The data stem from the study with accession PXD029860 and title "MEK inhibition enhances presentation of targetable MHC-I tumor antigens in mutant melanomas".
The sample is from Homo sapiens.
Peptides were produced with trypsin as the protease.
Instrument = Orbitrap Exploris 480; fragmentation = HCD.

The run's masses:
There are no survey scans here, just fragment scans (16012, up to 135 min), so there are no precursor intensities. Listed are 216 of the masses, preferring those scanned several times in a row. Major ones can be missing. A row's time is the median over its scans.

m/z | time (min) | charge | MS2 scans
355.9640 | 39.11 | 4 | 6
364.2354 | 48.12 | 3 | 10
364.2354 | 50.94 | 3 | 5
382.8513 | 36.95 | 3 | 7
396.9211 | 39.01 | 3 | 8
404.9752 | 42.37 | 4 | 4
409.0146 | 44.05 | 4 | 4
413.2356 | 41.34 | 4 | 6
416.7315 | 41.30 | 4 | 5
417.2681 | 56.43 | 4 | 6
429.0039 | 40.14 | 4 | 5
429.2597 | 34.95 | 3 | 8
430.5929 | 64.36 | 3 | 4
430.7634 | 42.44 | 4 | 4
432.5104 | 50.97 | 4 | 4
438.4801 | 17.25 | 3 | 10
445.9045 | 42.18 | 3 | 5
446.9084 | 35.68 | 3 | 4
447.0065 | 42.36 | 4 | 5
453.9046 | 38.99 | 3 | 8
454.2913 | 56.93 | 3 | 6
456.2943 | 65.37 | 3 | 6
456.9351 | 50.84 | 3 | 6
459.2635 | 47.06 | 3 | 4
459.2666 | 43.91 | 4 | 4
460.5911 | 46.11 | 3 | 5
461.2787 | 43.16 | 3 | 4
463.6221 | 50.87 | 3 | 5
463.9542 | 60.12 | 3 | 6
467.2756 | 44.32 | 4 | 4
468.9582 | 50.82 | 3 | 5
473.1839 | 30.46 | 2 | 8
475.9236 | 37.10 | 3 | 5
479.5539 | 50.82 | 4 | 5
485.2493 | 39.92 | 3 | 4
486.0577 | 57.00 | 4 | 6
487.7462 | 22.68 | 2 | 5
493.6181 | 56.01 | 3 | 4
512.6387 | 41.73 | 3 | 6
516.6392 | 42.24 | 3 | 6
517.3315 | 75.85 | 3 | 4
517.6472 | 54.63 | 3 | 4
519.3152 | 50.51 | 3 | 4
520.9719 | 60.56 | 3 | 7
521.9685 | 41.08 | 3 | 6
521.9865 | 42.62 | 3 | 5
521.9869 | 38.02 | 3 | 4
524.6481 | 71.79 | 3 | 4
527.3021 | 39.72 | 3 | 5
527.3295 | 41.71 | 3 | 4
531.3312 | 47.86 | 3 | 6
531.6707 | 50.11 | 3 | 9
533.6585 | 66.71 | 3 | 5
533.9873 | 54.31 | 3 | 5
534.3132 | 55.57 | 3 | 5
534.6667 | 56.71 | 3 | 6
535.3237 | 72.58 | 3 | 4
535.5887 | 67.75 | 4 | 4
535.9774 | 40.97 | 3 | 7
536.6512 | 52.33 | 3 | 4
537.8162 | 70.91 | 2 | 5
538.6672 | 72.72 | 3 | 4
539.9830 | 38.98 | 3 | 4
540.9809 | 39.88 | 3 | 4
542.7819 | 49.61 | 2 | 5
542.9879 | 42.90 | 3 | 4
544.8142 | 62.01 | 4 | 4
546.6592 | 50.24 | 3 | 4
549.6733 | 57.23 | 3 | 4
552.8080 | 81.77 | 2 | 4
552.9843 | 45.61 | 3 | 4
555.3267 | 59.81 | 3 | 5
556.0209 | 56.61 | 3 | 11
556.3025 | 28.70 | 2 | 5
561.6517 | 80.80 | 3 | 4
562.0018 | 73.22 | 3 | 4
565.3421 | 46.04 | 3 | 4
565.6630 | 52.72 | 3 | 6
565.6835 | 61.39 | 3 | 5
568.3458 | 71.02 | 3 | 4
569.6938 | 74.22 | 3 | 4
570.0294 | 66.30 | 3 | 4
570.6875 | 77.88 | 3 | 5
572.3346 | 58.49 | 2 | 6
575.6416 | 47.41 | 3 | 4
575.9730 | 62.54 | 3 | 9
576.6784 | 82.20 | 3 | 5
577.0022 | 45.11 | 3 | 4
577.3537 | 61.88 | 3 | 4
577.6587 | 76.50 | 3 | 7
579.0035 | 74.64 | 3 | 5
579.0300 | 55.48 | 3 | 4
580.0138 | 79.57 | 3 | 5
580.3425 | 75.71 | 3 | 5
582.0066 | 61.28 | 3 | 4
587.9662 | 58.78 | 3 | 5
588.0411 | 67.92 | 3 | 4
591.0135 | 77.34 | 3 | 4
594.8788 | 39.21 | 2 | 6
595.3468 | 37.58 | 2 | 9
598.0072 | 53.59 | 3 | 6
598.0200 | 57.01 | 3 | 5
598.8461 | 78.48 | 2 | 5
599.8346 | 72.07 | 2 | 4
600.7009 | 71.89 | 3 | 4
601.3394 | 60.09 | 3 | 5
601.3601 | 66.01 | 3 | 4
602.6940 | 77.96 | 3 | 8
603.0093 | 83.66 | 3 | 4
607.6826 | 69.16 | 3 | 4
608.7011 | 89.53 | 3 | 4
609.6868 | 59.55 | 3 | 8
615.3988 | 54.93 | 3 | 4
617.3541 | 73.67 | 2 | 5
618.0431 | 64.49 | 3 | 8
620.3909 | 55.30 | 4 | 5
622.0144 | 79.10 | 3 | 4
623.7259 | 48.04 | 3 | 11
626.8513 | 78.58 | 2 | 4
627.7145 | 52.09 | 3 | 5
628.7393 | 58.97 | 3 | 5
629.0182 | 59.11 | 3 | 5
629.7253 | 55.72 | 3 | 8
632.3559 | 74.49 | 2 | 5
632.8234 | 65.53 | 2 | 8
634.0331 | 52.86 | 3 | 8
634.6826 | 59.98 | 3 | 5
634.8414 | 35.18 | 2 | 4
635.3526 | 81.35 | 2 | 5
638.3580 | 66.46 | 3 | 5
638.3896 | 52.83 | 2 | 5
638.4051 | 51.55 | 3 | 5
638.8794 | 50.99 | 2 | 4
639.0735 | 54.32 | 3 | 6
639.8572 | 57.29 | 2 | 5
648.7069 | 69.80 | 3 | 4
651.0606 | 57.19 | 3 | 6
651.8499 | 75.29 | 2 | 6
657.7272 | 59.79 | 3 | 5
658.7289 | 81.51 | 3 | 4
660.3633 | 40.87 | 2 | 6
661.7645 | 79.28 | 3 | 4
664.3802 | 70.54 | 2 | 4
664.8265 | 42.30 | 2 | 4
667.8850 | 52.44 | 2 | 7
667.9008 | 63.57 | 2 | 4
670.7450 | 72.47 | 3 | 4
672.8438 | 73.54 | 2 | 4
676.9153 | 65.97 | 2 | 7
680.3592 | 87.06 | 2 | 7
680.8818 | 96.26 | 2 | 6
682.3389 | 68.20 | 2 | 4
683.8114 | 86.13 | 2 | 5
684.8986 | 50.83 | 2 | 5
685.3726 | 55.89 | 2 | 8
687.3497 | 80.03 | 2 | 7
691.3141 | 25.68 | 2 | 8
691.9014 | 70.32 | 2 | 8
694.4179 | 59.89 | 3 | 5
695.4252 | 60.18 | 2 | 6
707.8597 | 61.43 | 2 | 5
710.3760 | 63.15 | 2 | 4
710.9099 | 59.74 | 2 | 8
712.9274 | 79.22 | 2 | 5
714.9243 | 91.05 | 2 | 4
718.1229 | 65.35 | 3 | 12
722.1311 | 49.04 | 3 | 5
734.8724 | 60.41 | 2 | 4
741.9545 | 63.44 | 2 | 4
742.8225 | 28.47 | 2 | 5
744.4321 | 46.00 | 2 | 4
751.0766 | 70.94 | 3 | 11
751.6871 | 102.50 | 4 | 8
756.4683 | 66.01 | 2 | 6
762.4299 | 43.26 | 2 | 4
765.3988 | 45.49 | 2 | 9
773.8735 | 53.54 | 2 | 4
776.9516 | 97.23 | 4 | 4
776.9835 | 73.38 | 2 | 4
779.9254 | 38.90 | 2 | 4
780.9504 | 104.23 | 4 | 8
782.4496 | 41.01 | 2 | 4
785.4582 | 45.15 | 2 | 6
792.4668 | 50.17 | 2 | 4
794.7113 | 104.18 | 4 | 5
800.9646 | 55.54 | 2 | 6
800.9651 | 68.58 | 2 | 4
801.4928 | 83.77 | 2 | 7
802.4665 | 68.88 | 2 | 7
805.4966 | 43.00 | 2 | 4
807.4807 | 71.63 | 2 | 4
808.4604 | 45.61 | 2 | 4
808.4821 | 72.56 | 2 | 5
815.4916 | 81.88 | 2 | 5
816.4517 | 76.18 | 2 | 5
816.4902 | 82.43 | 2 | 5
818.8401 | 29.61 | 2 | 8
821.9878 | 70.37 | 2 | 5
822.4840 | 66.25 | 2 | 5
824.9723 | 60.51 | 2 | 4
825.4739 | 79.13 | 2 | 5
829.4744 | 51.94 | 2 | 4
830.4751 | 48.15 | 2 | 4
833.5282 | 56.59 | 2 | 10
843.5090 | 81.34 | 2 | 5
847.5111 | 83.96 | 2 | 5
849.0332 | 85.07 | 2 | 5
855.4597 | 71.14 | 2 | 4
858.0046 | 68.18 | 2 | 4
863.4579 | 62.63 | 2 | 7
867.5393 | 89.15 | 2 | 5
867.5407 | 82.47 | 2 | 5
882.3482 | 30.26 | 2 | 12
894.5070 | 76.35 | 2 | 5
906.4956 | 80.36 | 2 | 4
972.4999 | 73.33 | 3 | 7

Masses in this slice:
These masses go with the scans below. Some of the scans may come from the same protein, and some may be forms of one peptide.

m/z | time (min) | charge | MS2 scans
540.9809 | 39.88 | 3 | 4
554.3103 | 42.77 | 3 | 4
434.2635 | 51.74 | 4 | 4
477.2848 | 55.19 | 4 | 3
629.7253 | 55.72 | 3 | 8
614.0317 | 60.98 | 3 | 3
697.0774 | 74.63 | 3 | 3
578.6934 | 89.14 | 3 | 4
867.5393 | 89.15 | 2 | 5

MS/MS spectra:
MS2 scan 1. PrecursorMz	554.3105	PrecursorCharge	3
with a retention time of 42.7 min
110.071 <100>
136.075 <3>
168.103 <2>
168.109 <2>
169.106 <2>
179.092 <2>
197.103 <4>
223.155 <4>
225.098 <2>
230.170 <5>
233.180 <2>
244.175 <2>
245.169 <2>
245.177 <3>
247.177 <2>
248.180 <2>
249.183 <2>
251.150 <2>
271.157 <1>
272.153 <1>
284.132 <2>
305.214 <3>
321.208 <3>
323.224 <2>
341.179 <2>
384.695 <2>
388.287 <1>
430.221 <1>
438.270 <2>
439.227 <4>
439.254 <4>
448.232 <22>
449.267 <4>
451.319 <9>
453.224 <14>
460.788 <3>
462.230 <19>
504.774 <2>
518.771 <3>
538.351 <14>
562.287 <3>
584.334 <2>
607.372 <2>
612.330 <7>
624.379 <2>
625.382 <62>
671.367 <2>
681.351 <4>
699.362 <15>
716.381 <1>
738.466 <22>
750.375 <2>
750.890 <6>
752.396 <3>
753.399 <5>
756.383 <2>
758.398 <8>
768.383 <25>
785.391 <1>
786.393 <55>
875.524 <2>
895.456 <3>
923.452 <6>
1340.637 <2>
Call: [+304.2071]-GSYSSHISSK[+304.2071] [confident]
Protein: Zinc finger E-box-binding homeobox 2 (ZEB2, O60315) (or a close relative)
Explained peaks: [(110.071, "imm(H)"), (136.075, "imm(Y)"), (197.103, "int. SH-CO"), (223.155, "int. HI-CO"), (225.098, "int. SH"), (251.150, "int. HI"), (305.214, "tag ion"), (438.270, "y5++"), (449.267, "b2"), (451.319, "y1"), (453.224, "b6-H2O++"), (462.230, "b6++"), (518.771, "b7++"), (538.351, "y2"), (562.287, "b8++"), (584.334, "a3"), (607.372, "y3-H2O"), (612.330, "b3"), (625.382, "y3"), (671.367, "a4"), (681.351, "b4-H2O"), (699.362, "b4"), (738.466, "y4"), (758.398, "a5"), (768.383, "b5-H2O"), (786.393, "b5"), (875.524, "y5"), (895.456, "a6"), (923.452, "b6")]

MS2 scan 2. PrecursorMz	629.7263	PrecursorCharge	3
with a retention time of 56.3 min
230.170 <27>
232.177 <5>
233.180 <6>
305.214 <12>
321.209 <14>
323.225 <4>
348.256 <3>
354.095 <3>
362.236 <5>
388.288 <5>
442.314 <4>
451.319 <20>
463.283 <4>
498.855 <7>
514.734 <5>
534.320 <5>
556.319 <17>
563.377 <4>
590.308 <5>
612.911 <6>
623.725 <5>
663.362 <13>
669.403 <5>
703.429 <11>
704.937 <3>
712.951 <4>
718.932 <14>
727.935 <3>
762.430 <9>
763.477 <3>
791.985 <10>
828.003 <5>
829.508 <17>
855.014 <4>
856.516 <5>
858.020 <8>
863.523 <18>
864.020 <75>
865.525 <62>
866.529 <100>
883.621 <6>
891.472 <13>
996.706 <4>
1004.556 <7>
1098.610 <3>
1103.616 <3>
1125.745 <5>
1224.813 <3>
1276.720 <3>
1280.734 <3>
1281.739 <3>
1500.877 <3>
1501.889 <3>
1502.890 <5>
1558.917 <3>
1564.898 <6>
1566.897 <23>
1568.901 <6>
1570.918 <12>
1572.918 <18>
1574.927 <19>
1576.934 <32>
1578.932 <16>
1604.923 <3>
Call: [+304.2071]-GTAEVELK[+304.2071]K[+304.2071] [confident]
Protein: Pyruvate kinase PKM (PKM, P14618)
Explained peaks: [(305.214, "tag ion"), (362.236, "b1"), (442.314, "y2++"), (451.319, "y1"), (463.283, "b2"), (498.855, "y3++"), (534.320, "b3"), (563.377, "y4++"), (612.911, "y5++"), (623.725, "p-H2O+++"), (663.362, "b4"), (712.951, "y7++"), (718.932, "b8++"), (762.430, "b5"), (763.477, "y8++"), (883.621, "y2"), (891.472, "b6"), (996.706, "y3"), (1004.556, "b7"), (1125.745, "y4"), (1224.813, "y5")]

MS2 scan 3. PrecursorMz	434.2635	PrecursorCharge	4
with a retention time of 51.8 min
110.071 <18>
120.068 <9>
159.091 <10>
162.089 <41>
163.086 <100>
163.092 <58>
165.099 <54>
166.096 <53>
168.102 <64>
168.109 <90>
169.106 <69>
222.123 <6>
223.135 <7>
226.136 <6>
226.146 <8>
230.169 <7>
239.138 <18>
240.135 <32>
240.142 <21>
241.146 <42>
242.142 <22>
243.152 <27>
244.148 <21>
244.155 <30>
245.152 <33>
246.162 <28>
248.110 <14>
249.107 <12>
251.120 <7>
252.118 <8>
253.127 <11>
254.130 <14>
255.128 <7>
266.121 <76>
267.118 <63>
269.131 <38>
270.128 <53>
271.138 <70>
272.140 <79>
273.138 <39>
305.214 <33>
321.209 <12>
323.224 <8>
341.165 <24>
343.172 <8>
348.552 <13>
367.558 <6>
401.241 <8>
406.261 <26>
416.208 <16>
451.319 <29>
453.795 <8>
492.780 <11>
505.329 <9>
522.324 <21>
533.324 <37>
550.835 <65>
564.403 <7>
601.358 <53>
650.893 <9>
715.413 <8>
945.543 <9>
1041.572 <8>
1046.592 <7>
Call: [+304.2071]-EVTGHRWLK[+304.2071] [confident]
Protein: Basigin (BSG, P35613)
Explained peaks: [(110.071, "imm(H)"), (159.091, "imm(W)"), (305.214, "tag ion"), (348.552, "y5+++"), (367.558, "y6+++"), (401.241, "y7+++"), (406.261, "a1"), (451.319, "y1"), (453.795, "y4++"), (492.780, "b6++"), (505.329, "a2"), (522.324, "y5++"), (533.324, "b2"), (550.835, "y6++"), (564.403, "y2"), (601.358, "y7++"), (650.893, "y8++")]

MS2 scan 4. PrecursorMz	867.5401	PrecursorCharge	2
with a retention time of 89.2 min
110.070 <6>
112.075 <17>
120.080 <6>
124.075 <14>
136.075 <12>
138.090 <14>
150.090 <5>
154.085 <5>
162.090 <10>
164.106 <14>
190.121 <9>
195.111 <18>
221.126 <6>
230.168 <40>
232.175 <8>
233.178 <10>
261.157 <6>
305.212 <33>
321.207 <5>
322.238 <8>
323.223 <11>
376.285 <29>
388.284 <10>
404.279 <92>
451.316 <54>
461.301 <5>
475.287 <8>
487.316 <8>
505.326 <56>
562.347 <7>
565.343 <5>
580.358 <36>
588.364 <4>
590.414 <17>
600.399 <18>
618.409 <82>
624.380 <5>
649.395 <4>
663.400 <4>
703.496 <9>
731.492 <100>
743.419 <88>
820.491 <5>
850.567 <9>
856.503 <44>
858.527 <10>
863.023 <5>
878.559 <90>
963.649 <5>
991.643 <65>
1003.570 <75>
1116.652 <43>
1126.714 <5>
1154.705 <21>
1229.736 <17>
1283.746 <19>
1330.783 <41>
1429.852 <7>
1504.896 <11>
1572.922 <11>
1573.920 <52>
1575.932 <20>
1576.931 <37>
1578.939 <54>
Call: [+304.2071]-VTIIFIYEK[+304.2071] [confident]
Protein: Basigin (BSG, P35613)
Explained peaks: [(120.080, "imm(F)"), (136.075, "imm(Y)"), (261.157, "int. IF"), (305.212, "tag ion"), (376.285, "a1"), (404.279, "b1"), (451.316, "y1"), (475.287, "int. TIIF"), (487.316, "b2-H2O"), (505.326, "b2"), (562.347, "y2-H2O"), (580.358, "y2"), (590.414, "a3"), (600.399, "b3-H2O"), (618.409, "b3"), (703.496, "a4"), (731.492, "b4"), (743.419, "y3"), (850.567, "a5"), (856.503, "y4"), (858.527, "p-H2O++"), (878.559, "b5"), (963.649, "a6"), (991.643, "b6"), (1003.570, "y5"), (1116.652, "y6"), (1126.714, "a7"), (1154.705, "b7"), (1229.736, "y7"), (1283.746, "b8"), (1330.783, "y8")]

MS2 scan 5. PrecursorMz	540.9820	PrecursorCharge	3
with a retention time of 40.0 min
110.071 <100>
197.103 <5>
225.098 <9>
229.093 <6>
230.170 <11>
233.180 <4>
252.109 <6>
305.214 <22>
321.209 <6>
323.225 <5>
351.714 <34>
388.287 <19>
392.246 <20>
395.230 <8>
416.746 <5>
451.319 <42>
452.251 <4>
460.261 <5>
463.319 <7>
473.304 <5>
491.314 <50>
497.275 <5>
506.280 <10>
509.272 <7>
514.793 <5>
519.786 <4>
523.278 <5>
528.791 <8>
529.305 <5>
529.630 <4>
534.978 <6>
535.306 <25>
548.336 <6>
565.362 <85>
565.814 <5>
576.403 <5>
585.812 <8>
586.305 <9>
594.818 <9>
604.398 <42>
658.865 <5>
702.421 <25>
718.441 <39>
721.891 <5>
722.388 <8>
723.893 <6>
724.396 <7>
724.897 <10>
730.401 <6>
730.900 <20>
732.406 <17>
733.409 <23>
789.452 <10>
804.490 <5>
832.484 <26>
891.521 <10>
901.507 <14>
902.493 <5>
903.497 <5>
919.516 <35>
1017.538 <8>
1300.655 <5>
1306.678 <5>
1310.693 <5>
Call: [+304.2071]-M[+15.9949]LPGLSHNK[+304.2071] [probable]
Protein: PHD finger protein 3 (PHF3, Q92576)
Explained peaks: [(110.071, "imm(H)"), (197.103, "int. SH-CO"), (225.098, "int. SH"), (252.109, "int. HN"), (305.214, "tag ion"), (351.714, "y3++"), (395.230, "y4++"), (451.319, "y1"), (452.251, "b1"), (519.786, "b7-H2O++"), (528.791, "b7++"), (534.978, "p-H2O+++"), (535.306, "p-NH3+++"), (548.336, "y2-NH3"), (565.362, "y2"), (585.812, "b8++"), (702.421, "y3"), (789.452, "y4"), (832.484, "b5"), (901.507, "b6-H2O"), (919.516, "b6")]

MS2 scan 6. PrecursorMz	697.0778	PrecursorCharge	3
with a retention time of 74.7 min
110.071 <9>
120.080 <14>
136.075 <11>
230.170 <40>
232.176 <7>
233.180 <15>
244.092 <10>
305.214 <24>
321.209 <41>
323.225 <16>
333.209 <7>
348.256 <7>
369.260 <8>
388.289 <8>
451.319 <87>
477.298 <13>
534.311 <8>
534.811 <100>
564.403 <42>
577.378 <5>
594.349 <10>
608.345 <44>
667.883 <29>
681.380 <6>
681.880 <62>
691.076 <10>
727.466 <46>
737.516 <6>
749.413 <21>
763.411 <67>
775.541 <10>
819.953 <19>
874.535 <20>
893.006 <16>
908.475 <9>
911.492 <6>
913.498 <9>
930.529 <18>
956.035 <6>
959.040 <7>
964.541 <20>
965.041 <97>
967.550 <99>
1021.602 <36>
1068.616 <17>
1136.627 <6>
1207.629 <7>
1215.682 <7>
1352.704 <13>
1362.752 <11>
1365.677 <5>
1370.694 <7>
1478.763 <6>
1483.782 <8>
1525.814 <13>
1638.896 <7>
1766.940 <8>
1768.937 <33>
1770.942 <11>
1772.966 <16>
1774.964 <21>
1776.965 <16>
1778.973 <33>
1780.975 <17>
Call: [+304.2071]-K[+304.2071]SEDFFYIK[+304.2071] [confident]
Protein: Leucine zipper putative tumor suppressor 1 (LZTS1, Q9Y250)
Explained peaks: [(120.080, "imm(F)"), (136.075, "imm(Y)"), (305.214, "tag ion"), (369.260, "b1++"), (451.319, "y1"), (477.298, "b3++"), (534.811, "b4++"), (564.403, "y2"), (608.345, "b5++"), (681.880, "b6++"), (691.076, "p-H2O+++"), (727.466, "y3"), (737.516, "b1"), (763.411, "b7++"), (819.953, "b8++"), (874.535, "y4"), (1021.602, "y5"), (1068.616, "b4"), (1136.627, "y6"), (1215.682, "b5"), (1352.704, "y8"), (1362.752, "b6"), (1525.814, "b7"), (1638.896, "b8")]

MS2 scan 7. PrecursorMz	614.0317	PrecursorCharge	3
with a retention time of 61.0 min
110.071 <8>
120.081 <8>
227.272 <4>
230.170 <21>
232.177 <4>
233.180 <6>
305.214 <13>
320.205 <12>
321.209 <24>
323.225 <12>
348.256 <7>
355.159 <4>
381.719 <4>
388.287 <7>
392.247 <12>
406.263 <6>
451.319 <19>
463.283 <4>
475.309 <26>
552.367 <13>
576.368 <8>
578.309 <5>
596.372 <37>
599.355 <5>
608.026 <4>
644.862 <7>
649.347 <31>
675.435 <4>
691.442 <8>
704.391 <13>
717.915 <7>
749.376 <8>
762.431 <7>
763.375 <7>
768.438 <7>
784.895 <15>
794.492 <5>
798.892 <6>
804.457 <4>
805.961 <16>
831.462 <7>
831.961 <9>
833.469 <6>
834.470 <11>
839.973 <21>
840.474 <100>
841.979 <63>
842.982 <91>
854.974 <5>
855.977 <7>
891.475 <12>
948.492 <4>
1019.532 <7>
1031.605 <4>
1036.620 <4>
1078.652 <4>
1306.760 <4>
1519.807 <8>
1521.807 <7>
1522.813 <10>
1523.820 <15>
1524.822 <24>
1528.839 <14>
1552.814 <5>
Call: [+304.2071]-TQDLEGALRTK[+304.2071] [confident]
Protein: Leucine zipper putative tumor suppressor 1 (LZTS1, Q9Y250)
Explained peaks: [(305.214, "tag ion"), (406.263, "b1"), (451.319, "y1"), (475.309, "y6++"), (552.367, "y2"), (596.372, "y8++"), (608.026, "p-H2O+++"), (644.862, "b9++"), (649.347, "b3"), (691.442, "y3-NH3"), (717.915, "y10++"), (762.431, "b4"), (891.475, "b5"), (948.492, "b6"), (1019.532, "b7"), (1078.652, "y7"), (1306.760, "y9")]

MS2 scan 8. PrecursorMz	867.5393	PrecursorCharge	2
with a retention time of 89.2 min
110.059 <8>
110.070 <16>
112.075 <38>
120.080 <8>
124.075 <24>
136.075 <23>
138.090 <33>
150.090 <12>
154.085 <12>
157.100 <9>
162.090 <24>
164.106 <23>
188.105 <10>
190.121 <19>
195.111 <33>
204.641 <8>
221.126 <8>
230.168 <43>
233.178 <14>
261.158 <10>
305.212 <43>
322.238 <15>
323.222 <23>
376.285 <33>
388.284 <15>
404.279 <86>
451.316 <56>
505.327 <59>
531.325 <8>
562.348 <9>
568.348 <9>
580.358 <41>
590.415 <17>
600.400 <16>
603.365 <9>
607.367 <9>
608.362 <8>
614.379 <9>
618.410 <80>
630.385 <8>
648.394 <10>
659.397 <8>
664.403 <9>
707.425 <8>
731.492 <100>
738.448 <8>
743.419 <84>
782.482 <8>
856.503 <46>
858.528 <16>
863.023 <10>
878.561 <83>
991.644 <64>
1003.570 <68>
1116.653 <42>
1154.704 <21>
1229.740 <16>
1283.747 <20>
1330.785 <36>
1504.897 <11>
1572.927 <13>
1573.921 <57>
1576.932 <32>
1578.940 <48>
Same precursor as scan 4 and at about the same time. Recurring here: scan 4's y1, y2, y3, y4, y5, y6, y7 and y8.
Call: [+304.2071]-VTIIFIYEK[+304.2071] [confident]
Protein: Basigin (BSG, P35613)
Explained peaks: [(120.080, "imm(F)"), (136.075, "imm(Y)"), (261.158, "int. IF"), (305.212, "tag ion"), (376.285, "a1"), (404.279, "b1"), (451.316, "y1"), (505.327, "b2"), (562.348, "y2-H2O"), (580.358, "y2"), (590.415, "a3"), (600.400, "b3-H2O"), (618.410, "b3"), (731.492, "b4"), (743.419, "y3"), (856.503, "y4"), (858.528, "p-H2O++"), (878.561, "b5"), (991.644, "b6"), (1003.570, "y5"), (1116.653, "y6"), (1154.704, "b7"), (1229.740, "y7"), (1283.747, "b8"), (1330.785, "y8")]

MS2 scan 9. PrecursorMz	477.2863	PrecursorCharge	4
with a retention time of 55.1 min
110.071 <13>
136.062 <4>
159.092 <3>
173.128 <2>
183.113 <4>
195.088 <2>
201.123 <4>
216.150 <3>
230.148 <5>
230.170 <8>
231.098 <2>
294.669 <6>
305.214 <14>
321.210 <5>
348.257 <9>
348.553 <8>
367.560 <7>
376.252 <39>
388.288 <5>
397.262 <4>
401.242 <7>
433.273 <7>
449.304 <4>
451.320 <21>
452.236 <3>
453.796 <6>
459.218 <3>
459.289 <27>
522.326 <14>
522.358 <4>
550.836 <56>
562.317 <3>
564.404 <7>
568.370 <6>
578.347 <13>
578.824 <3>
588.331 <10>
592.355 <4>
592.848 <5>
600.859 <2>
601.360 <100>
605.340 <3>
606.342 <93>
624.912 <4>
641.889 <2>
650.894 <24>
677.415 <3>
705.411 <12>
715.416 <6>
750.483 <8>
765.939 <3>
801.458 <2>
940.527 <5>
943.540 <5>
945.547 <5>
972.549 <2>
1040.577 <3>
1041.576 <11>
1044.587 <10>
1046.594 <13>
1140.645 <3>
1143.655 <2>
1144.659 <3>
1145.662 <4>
Compared with scan 3, this peptide measures about 172.09 Da heavier. Recurring here: that scan's y4++, y5++, y5+++, y6++, y6+++, y7++, y7+++ and y8++. Shifted by that mass, divided by the ion's charge: that scan's b2 to 705.411 (b4 here), b6++ to 578.824 (b8++ here).
Call: [+304.2071]-ATEVTGHRWLK[+304.2071] [confident]
Protein: Basigin (BSG, P35613)
Explained peaks: [(110.071, "imm(H)"), (159.092, "imm(W)"), (173.128, "int. VT-CO"), (183.113, "int. VT-H2O"), (195.088, "int. GH"), (201.123, "int. VT"), (231.098, "int. TE"), (305.214, "tag ion"), (348.257, "a1"), (348.553, "y5+++"), (367.560, "y6+++"), (376.252, "b1"), (401.242, "y7+++"), (449.304, "a2"), (451.320, "y1"), (452.236, "int. TGHR"), (453.796, "y4++"), (459.289, "b2-H2O"), (522.326, "y5++"), (550.836, "y6++"), (564.404, "y2"), (578.347, "a3"), (578.824, "b8++"), (588.331, "b3-H2O"), (592.355, "y7-H2O++"), (592.848, "y7-NH3++"), (601.360, "y7++"), (606.342, "b3"), (641.889, "y8-H2O++"), (650.894, "y8++"), (677.415, "a4"), (705.411, "b4"), (715.416, "y9++"), (750.483, "y3"), (765.939, "y10++")]

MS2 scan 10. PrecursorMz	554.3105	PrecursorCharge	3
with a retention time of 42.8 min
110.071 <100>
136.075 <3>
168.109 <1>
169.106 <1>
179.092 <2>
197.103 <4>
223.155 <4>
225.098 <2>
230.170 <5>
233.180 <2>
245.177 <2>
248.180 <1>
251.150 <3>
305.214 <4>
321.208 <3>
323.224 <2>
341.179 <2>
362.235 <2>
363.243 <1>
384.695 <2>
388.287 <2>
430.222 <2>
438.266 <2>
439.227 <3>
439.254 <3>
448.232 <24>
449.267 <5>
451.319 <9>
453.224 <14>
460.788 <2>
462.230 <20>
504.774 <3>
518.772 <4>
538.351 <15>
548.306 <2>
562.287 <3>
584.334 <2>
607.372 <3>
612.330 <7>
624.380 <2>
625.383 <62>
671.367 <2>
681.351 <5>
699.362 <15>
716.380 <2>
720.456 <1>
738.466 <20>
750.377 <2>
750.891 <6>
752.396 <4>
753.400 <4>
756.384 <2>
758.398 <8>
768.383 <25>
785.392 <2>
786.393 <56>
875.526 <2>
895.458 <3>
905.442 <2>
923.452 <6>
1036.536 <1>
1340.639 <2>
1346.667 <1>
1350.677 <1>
The same precursor as scan 1 and at about the same time. The peaks in common include scan 1's b7++, b8++, y1, y2, y3, y4, y5 and y5++.
Call: [+304.2071]-GSYSSHISSK[+304.2071] [confident]
Protein: Zinc finger E-box-binding homeobox 2 (ZEB2, O60315) (or a close relative)
Explained peaks: [(110.071, "imm(H)"), (136.075, "imm(Y)"), (197.103, "int. SH-CO"), (223.155, "int. HI-CO"), (225.098, "int. SH"), (251.150, "int. HI"), (305.214, "tag ion"), (362.235, "b1"), (438.266, "y5++"), (449.267, "b2"), (451.319, "y1"), (453.224, "b6-H2O++"), (462.230, "b6++"), (518.772, "b7++"), (538.351, "y2"), (548.306, "p-H2O+++"), (562.287, "b8++"), (584.334, "a3"), (607.372, "y3-H2O"), (612.330, "b3"), (625.383, "y3"), (671.367, "a4"), (681.351, "b4-H2O"), (699.362, "b4"), (720.456, "y4-H2O"), (738.466, "y4"), (758.398, "a5"), (768.383, "b5-H2O"), (786.393, "b5"), (875.526, "y5"), (895.458, "a6"), (905.442, "b6-H2O"), (923.452, "b6"), (1036.536, "b7")]

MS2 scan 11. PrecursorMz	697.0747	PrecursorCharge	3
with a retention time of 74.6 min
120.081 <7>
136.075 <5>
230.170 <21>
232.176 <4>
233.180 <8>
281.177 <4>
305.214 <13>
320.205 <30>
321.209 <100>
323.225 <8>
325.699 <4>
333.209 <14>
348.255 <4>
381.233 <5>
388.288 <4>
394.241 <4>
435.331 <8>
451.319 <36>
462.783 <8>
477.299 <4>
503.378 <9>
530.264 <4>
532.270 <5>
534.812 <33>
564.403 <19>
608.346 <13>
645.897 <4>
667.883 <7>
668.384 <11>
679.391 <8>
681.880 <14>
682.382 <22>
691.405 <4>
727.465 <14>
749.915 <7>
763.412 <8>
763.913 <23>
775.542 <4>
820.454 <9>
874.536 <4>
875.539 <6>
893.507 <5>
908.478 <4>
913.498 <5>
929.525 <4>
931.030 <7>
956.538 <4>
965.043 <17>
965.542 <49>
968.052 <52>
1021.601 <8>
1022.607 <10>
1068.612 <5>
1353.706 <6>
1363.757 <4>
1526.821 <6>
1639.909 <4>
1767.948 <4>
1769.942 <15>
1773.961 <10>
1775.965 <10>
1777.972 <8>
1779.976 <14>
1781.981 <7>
Same precursor as scan 6 and at about the same time. The peaks in common include scan 6's b5++, b6++, b7++, y1, y2, y3, y4 and y5.
Call: [+304.2071]-K[+304.2071]SEDFFYIK[+304.2071] [confident]
Protein: Leucine zipper putative tumor suppressor 1 (LZTS1, Q9Y250)
Explained peaks: [(120.081, "imm(F)"), (136.075, "imm(Y)"), (305.214, "tag ion"), (451.319, "y1"), (477.299, "b3++"), (534.812, "b4++"), (564.403, "y2"), (608.346, "b5++"), (681.880, "b6++"), (682.382, "b6++ isotope"), (691.405, "p-NH3+++"), (727.465, "y3"), (763.412, "b7++"), (874.536, "y4"), (1021.601, "y5"), (1022.607, "y5 isotope"), (1068.612, "b4")]

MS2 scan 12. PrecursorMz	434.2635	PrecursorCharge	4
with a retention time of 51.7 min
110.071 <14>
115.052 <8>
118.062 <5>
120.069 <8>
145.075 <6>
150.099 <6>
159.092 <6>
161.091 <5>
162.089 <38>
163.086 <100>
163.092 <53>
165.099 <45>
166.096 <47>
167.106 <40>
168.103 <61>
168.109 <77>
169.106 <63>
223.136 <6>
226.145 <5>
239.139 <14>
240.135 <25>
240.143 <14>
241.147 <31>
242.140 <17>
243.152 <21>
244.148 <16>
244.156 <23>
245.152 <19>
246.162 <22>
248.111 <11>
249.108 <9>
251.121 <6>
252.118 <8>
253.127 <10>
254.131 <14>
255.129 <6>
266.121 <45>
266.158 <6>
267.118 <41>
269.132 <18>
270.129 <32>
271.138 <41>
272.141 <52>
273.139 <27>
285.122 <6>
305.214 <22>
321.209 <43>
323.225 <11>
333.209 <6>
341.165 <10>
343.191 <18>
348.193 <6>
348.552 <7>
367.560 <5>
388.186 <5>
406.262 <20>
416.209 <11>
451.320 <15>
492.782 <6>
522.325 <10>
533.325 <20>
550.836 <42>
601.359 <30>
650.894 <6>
The same precursor as scan 3 and at about the same time. Shared peaks include scan 3's b6++, y1, y5++, y5+++, y6++, y6+++, y7++ and y8++.
Call: [+304.2071]-EVTGHRWLK[+304.2071] [likely]
Protein: Basigin (BSG, P35613), if the peptide is right
Explained peaks: [(110.071, "imm(H)"), (159.092, "imm(W)"), (305.214, "tag ion"), (348.552, "y5+++"), (367.560, "y6+++"), (406.262, "a1"), (451.320, "y1"), (492.782, "b6++"), (522.325, "y5++"), (533.325, "b2"), (550.836, "y6++"), (601.359, "y7++"), (650.894, "y8++")]

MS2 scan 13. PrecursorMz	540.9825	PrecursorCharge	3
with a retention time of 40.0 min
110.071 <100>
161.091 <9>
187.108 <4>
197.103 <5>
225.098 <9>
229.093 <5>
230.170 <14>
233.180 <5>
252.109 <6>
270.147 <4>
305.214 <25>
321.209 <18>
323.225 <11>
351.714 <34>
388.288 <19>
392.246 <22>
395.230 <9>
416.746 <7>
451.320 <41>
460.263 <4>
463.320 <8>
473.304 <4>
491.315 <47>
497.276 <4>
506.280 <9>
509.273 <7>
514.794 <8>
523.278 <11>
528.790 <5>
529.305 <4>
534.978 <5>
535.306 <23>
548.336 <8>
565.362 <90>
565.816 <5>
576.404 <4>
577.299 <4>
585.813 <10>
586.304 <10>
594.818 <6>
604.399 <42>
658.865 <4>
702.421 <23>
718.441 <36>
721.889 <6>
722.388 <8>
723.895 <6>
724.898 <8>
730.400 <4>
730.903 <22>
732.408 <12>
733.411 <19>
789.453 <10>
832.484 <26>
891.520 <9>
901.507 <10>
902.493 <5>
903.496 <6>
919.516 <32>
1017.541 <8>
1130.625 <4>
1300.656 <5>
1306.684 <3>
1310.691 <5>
Same precursor as scan 5 and at about the same time. The peaks in common include that scan's b7++, b8++, y1, y2, y3, y3++, y4 and y4++.
Call: [+304.2071]-M[+15.9949]LPGLSHNK[+304.2071] [probable]
Protein: PHD finger protein 3 (PHF3, Q92576)
Explained peaks: [(110.071, "imm(H)"), (197.103, "int. SH-CO"), (225.098, "int. SH"), (252.109, "int. HN"), (305.214, "tag ion"), (351.714, "y3++"), (395.230, "y4++"), (451.320, "y1"), (528.790, "b7++"), (534.978, "p-H2O+++"), (535.306, "p-NH3+++"), (548.336, "y2-NH3"), (565.362, "y2"), (577.299, "b8-NH3++"), (585.813, "b8++"), (702.421, "y3"), (789.453, "y4"), (832.484, "b5"), (901.507, "b6-H2O"), (919.516, "b6")]

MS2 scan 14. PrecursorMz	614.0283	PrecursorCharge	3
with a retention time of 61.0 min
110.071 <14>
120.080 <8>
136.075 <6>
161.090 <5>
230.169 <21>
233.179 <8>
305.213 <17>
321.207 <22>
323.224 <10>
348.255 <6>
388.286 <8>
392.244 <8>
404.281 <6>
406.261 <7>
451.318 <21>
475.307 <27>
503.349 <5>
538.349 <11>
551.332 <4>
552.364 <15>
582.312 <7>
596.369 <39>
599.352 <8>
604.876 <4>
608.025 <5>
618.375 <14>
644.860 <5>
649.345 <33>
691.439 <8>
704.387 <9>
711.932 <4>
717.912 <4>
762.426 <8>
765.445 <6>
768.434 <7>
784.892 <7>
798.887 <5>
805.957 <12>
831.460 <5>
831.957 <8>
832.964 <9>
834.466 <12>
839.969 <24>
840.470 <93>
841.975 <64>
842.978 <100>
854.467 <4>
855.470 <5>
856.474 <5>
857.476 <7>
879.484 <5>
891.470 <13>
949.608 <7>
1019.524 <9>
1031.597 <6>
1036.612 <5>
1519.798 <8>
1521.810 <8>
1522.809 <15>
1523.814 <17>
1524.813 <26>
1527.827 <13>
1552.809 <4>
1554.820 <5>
The same precursor as scan 7 and at about the same time. The peaks in common include scan 7's b5, b7, b9++, y1, y2, y6++, y8++ and y10++.
Call: [+304.2071]-TQDLEGALRTK[+304.2071] [confident]
Protein: Leucine zipper putative tumor suppressor 1 (LZTS1, Q9Y250)
Explained peaks: [(305.213, "tag ion"), (406.261, "b1"), (451.318, "y1"), (475.307, "y6++"), (552.364, "y2"), (596.369, "y8++"), (608.025, "p-H2O+++"), (644.860, "b9++"), (649.345, "b3"), (691.439, "y3-NH3"), (717.912, "y10++"), (762.426, "b4"), (891.470, "b5"), (949.608, "y6"), (1019.524, "b7")]

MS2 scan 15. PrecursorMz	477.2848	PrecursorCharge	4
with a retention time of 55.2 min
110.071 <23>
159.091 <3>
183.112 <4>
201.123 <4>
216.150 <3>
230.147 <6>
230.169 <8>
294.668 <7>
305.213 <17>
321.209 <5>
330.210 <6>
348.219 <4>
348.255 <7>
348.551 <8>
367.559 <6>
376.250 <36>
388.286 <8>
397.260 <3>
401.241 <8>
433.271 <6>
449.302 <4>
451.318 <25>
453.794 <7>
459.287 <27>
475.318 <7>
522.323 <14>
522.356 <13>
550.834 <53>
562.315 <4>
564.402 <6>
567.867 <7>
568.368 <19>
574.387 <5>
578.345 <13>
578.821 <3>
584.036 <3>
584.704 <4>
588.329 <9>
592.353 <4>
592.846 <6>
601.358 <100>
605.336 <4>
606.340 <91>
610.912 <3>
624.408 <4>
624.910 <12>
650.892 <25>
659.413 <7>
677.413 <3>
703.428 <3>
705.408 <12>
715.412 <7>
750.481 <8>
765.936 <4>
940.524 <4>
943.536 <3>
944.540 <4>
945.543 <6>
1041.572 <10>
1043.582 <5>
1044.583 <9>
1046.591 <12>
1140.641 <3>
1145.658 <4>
The same precursor as scan 9 and at about the same time. Shared peaks include scan 9's y5+++, y6++, y6+++, y7++, y7+++, y8++, y9++ and y10++.
Call: [+304.2071]-ATEVTGHRWLK[+304.2071] [confident]
Protein: Basigin (BSG, P35613)
Explained peaks: [(110.071, "imm(H)"), (159.091, "imm(W)"), (183.112, "int. VT-H2O"), (201.123, "int. VT"), (305.213, "tag ion"), (348.255, "a1"), (348.551, "y5+++"), (367.559, "y6+++"), (376.250, "b1"), (401.241, "y7+++"), (449.302, "a2"), (451.318, "y1"), (453.794, "y4++"), (459.287, "b2-H2O"), (522.323, "y5++"), (550.834, "y6++"), (564.402, "y2"), (578.345, "a3"), (578.821, "b8++"), (588.329, "b3-H2O"), (592.353, "y7-H2O++"), (592.846, "y7-NH3++"), (601.358, "y7++"), (606.340, "b3"), (650.892, "y8++"), (677.413, "a4"), (705.408, "b4"), (715.412, "y9++"), (750.481, "y3"), (765.936, "y10++")]

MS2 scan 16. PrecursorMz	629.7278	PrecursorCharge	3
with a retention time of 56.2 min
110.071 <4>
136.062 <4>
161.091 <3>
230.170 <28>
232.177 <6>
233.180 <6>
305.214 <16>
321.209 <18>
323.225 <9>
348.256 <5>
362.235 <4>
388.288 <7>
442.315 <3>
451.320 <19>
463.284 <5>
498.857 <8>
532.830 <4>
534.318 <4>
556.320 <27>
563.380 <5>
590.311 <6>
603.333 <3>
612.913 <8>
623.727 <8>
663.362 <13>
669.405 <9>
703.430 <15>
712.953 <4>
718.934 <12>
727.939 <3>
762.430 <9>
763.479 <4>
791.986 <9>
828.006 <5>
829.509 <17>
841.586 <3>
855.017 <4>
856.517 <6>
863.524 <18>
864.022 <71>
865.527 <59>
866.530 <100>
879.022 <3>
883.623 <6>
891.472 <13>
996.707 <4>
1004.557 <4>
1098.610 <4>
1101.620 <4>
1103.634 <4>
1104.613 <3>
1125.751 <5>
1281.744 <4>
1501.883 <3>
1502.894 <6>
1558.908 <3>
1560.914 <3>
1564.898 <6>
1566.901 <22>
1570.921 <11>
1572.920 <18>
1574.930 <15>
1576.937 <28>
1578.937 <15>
The same precursor as scan 2 and at about the same time. Shared peaks include scan 2's y2++, y3, y3++, y4, y4++, y5++, y7++ and y8++.
Call: [+304.2071]-GTAEVELK[+304.2071]K[+304.2071] [confident]
Protein: Pyruvate kinase PKM (PKM, P14618)
Explained peaks: [(305.214, "tag ion"), (362.235, "b1"), (442.315, "y2++"), (451.320, "y1"), (463.284, "b2"), (498.857, "y3++"), (534.318, "b3"), (563.380, "y4++"), (612.913, "y5++"), (623.727, "p-H2O+++"), (663.362, "b4"), (712.953, "y7++"), (718.934, "b8++"), (762.430, "b5"), (763.479, "y8++"), (883.623, "y2"), (891.472, "b6"), (996.707, "y3"), (1004.557, "b7"), (1125.751, "y4")]

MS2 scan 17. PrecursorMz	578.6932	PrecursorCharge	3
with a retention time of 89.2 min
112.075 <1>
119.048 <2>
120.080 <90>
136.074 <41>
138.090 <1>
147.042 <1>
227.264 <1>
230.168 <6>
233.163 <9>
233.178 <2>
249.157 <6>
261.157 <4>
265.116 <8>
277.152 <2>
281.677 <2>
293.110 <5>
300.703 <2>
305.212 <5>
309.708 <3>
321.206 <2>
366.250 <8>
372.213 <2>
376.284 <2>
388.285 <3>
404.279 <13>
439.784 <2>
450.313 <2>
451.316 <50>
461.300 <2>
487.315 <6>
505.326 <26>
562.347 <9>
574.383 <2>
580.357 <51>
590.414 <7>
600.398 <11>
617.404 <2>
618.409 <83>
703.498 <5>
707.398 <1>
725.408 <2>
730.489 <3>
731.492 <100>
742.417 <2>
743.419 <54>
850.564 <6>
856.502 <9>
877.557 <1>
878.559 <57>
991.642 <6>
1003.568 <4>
The same neutral mass as scan 8, at another charge and at about the same time. The peaks in common include that scan's b4, b5, b6, y1, y2, y3, y4 and y5.
Call: [+304.2071]-VTIIFIYEK[+304.2071] [confident]
Protein: Basigin (BSG, P35613)
Explained peaks: [(120.080, "imm(F)"), (136.074, "imm(Y)"), (233.163, "int. IF-CO"), (249.157, "int. IY-CO"), (261.157, "int. IF"), (265.116, "int. YE-CO"), (277.152, "int. IY"), (281.677, "y2-H2O++"), (293.110, "int. YE"), (305.212, "tag ion"), (372.213, "y3++"), (376.284, "a1"), (404.279, "b1"), (451.316, "y1"), (487.315, "b2-H2O"), (505.326, "b2"), (562.347, "y2-H2O"), (580.357, "y2"), (590.414, "a3"), (600.398, "b3-H2O"), (618.409, "b3"), (703.498, "a4"), (725.408, "y3-H2O"), (731.492, "b4"), (743.419, "y3"), (850.564, "a5"), (856.502, "y4"), (878.559, "b5"), (991.642, "b6"), (1003.568, "y5")]

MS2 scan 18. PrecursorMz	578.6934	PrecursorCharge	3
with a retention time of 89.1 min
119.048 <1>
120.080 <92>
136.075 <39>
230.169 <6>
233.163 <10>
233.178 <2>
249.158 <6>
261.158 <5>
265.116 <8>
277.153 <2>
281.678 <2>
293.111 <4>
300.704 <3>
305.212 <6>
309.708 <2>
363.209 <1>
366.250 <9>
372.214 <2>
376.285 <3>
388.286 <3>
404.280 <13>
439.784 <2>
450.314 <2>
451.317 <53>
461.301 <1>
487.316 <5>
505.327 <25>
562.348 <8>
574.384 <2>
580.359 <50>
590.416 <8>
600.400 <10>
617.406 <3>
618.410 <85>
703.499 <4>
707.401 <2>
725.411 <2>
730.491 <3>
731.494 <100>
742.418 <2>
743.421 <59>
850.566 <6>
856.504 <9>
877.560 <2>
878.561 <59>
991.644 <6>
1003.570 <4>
The same precursor as scan 17 and at about the same time. Shared peaks include scan 17's b5, b6, y1, y2, y3, y3++, y4 and y5.
Call: [+304.2071]-VTIIFIYEK[+304.2071] [confident]
Protein: Basigin (BSG, P35613)
Explained peaks: [(120.080, "imm(F)"), (136.075, "imm(Y)"), (233.163, "int. IF-CO"), (249.158, "int. IY-CO"), (261.158, "int. IF"), (265.116, "int. YE-CO"), (277.153, "int. IY"), (281.678, "y2-H2O++"), (293.111, "int. YE"), (305.212, "tag ion"), (363.209, "y3-H2O++"), (372.214, "y3++"), (376.285, "a1"), (404.280, "b1"), (451.317, "y1"), (487.316, "b2-H2O"), (505.327, "b2"), (562.348, "y2-H2O"), (580.359, "y2"), (590.416, "a3"), (600.400, "b3-H2O"), (618.410, "b3"), (703.499, "a4"), (725.411, "y3-H2O"), (731.494, "b4"), (743.421, "y3"), (850.566, "a5"), (856.504, "y4"), (878.561, "b5"), (991.644, "b6"), (1003.570, "y5")]

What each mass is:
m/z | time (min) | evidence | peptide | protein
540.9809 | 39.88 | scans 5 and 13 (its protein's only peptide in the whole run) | [+304.2071]-M[+15.9949]LPGLSHNK[+304.2071] | PHF3 (rests on one peptide)
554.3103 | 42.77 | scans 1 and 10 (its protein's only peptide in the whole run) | [+304.2071]-GSYSSHISSK[+304.2071] | ZEB2 (or a close relative) (rests on one peptide)
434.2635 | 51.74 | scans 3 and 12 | [+304.2071]-EVTGHRWLK[+304.2071] | BSG
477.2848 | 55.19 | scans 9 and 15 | [+304.2071]-ATEVTGHRWLK[+304.2071] | BSG
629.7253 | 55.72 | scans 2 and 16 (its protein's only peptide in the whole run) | [+304.2071]-GTAEVELK[+304.2071]K[+304.2071] | PKM (rests on one peptide)
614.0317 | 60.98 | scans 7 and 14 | [+304.2071]-TQDLEGALRTK[+304.2071] | LZTS1
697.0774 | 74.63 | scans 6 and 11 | [+304.2071]-K[+304.2071]SEDFFYIK[+304.2071] | LZTS1
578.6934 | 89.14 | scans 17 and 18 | [+304.2071]-VTIIFIYEK[+304.2071] | BSG
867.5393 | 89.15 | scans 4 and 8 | [+304.2071]-VTIIFIYEK[+304.2071] | BSG

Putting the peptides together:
- Scans 3, 4, 8, 9, 15, 17 and 18: 3 peptides of Basigin (BSG, P35613). These scans cover residues 163-173 and 339-347 of its 385 residues. Scan 12 may belong here too.
- Scans 6, 7, 11 and 14: 2 peptides of Leucine zipper putative tumor suppressor 1 (LZTS1, Q9Y250). These scans cover residues 61-69 and 433-443 of its 596 residues.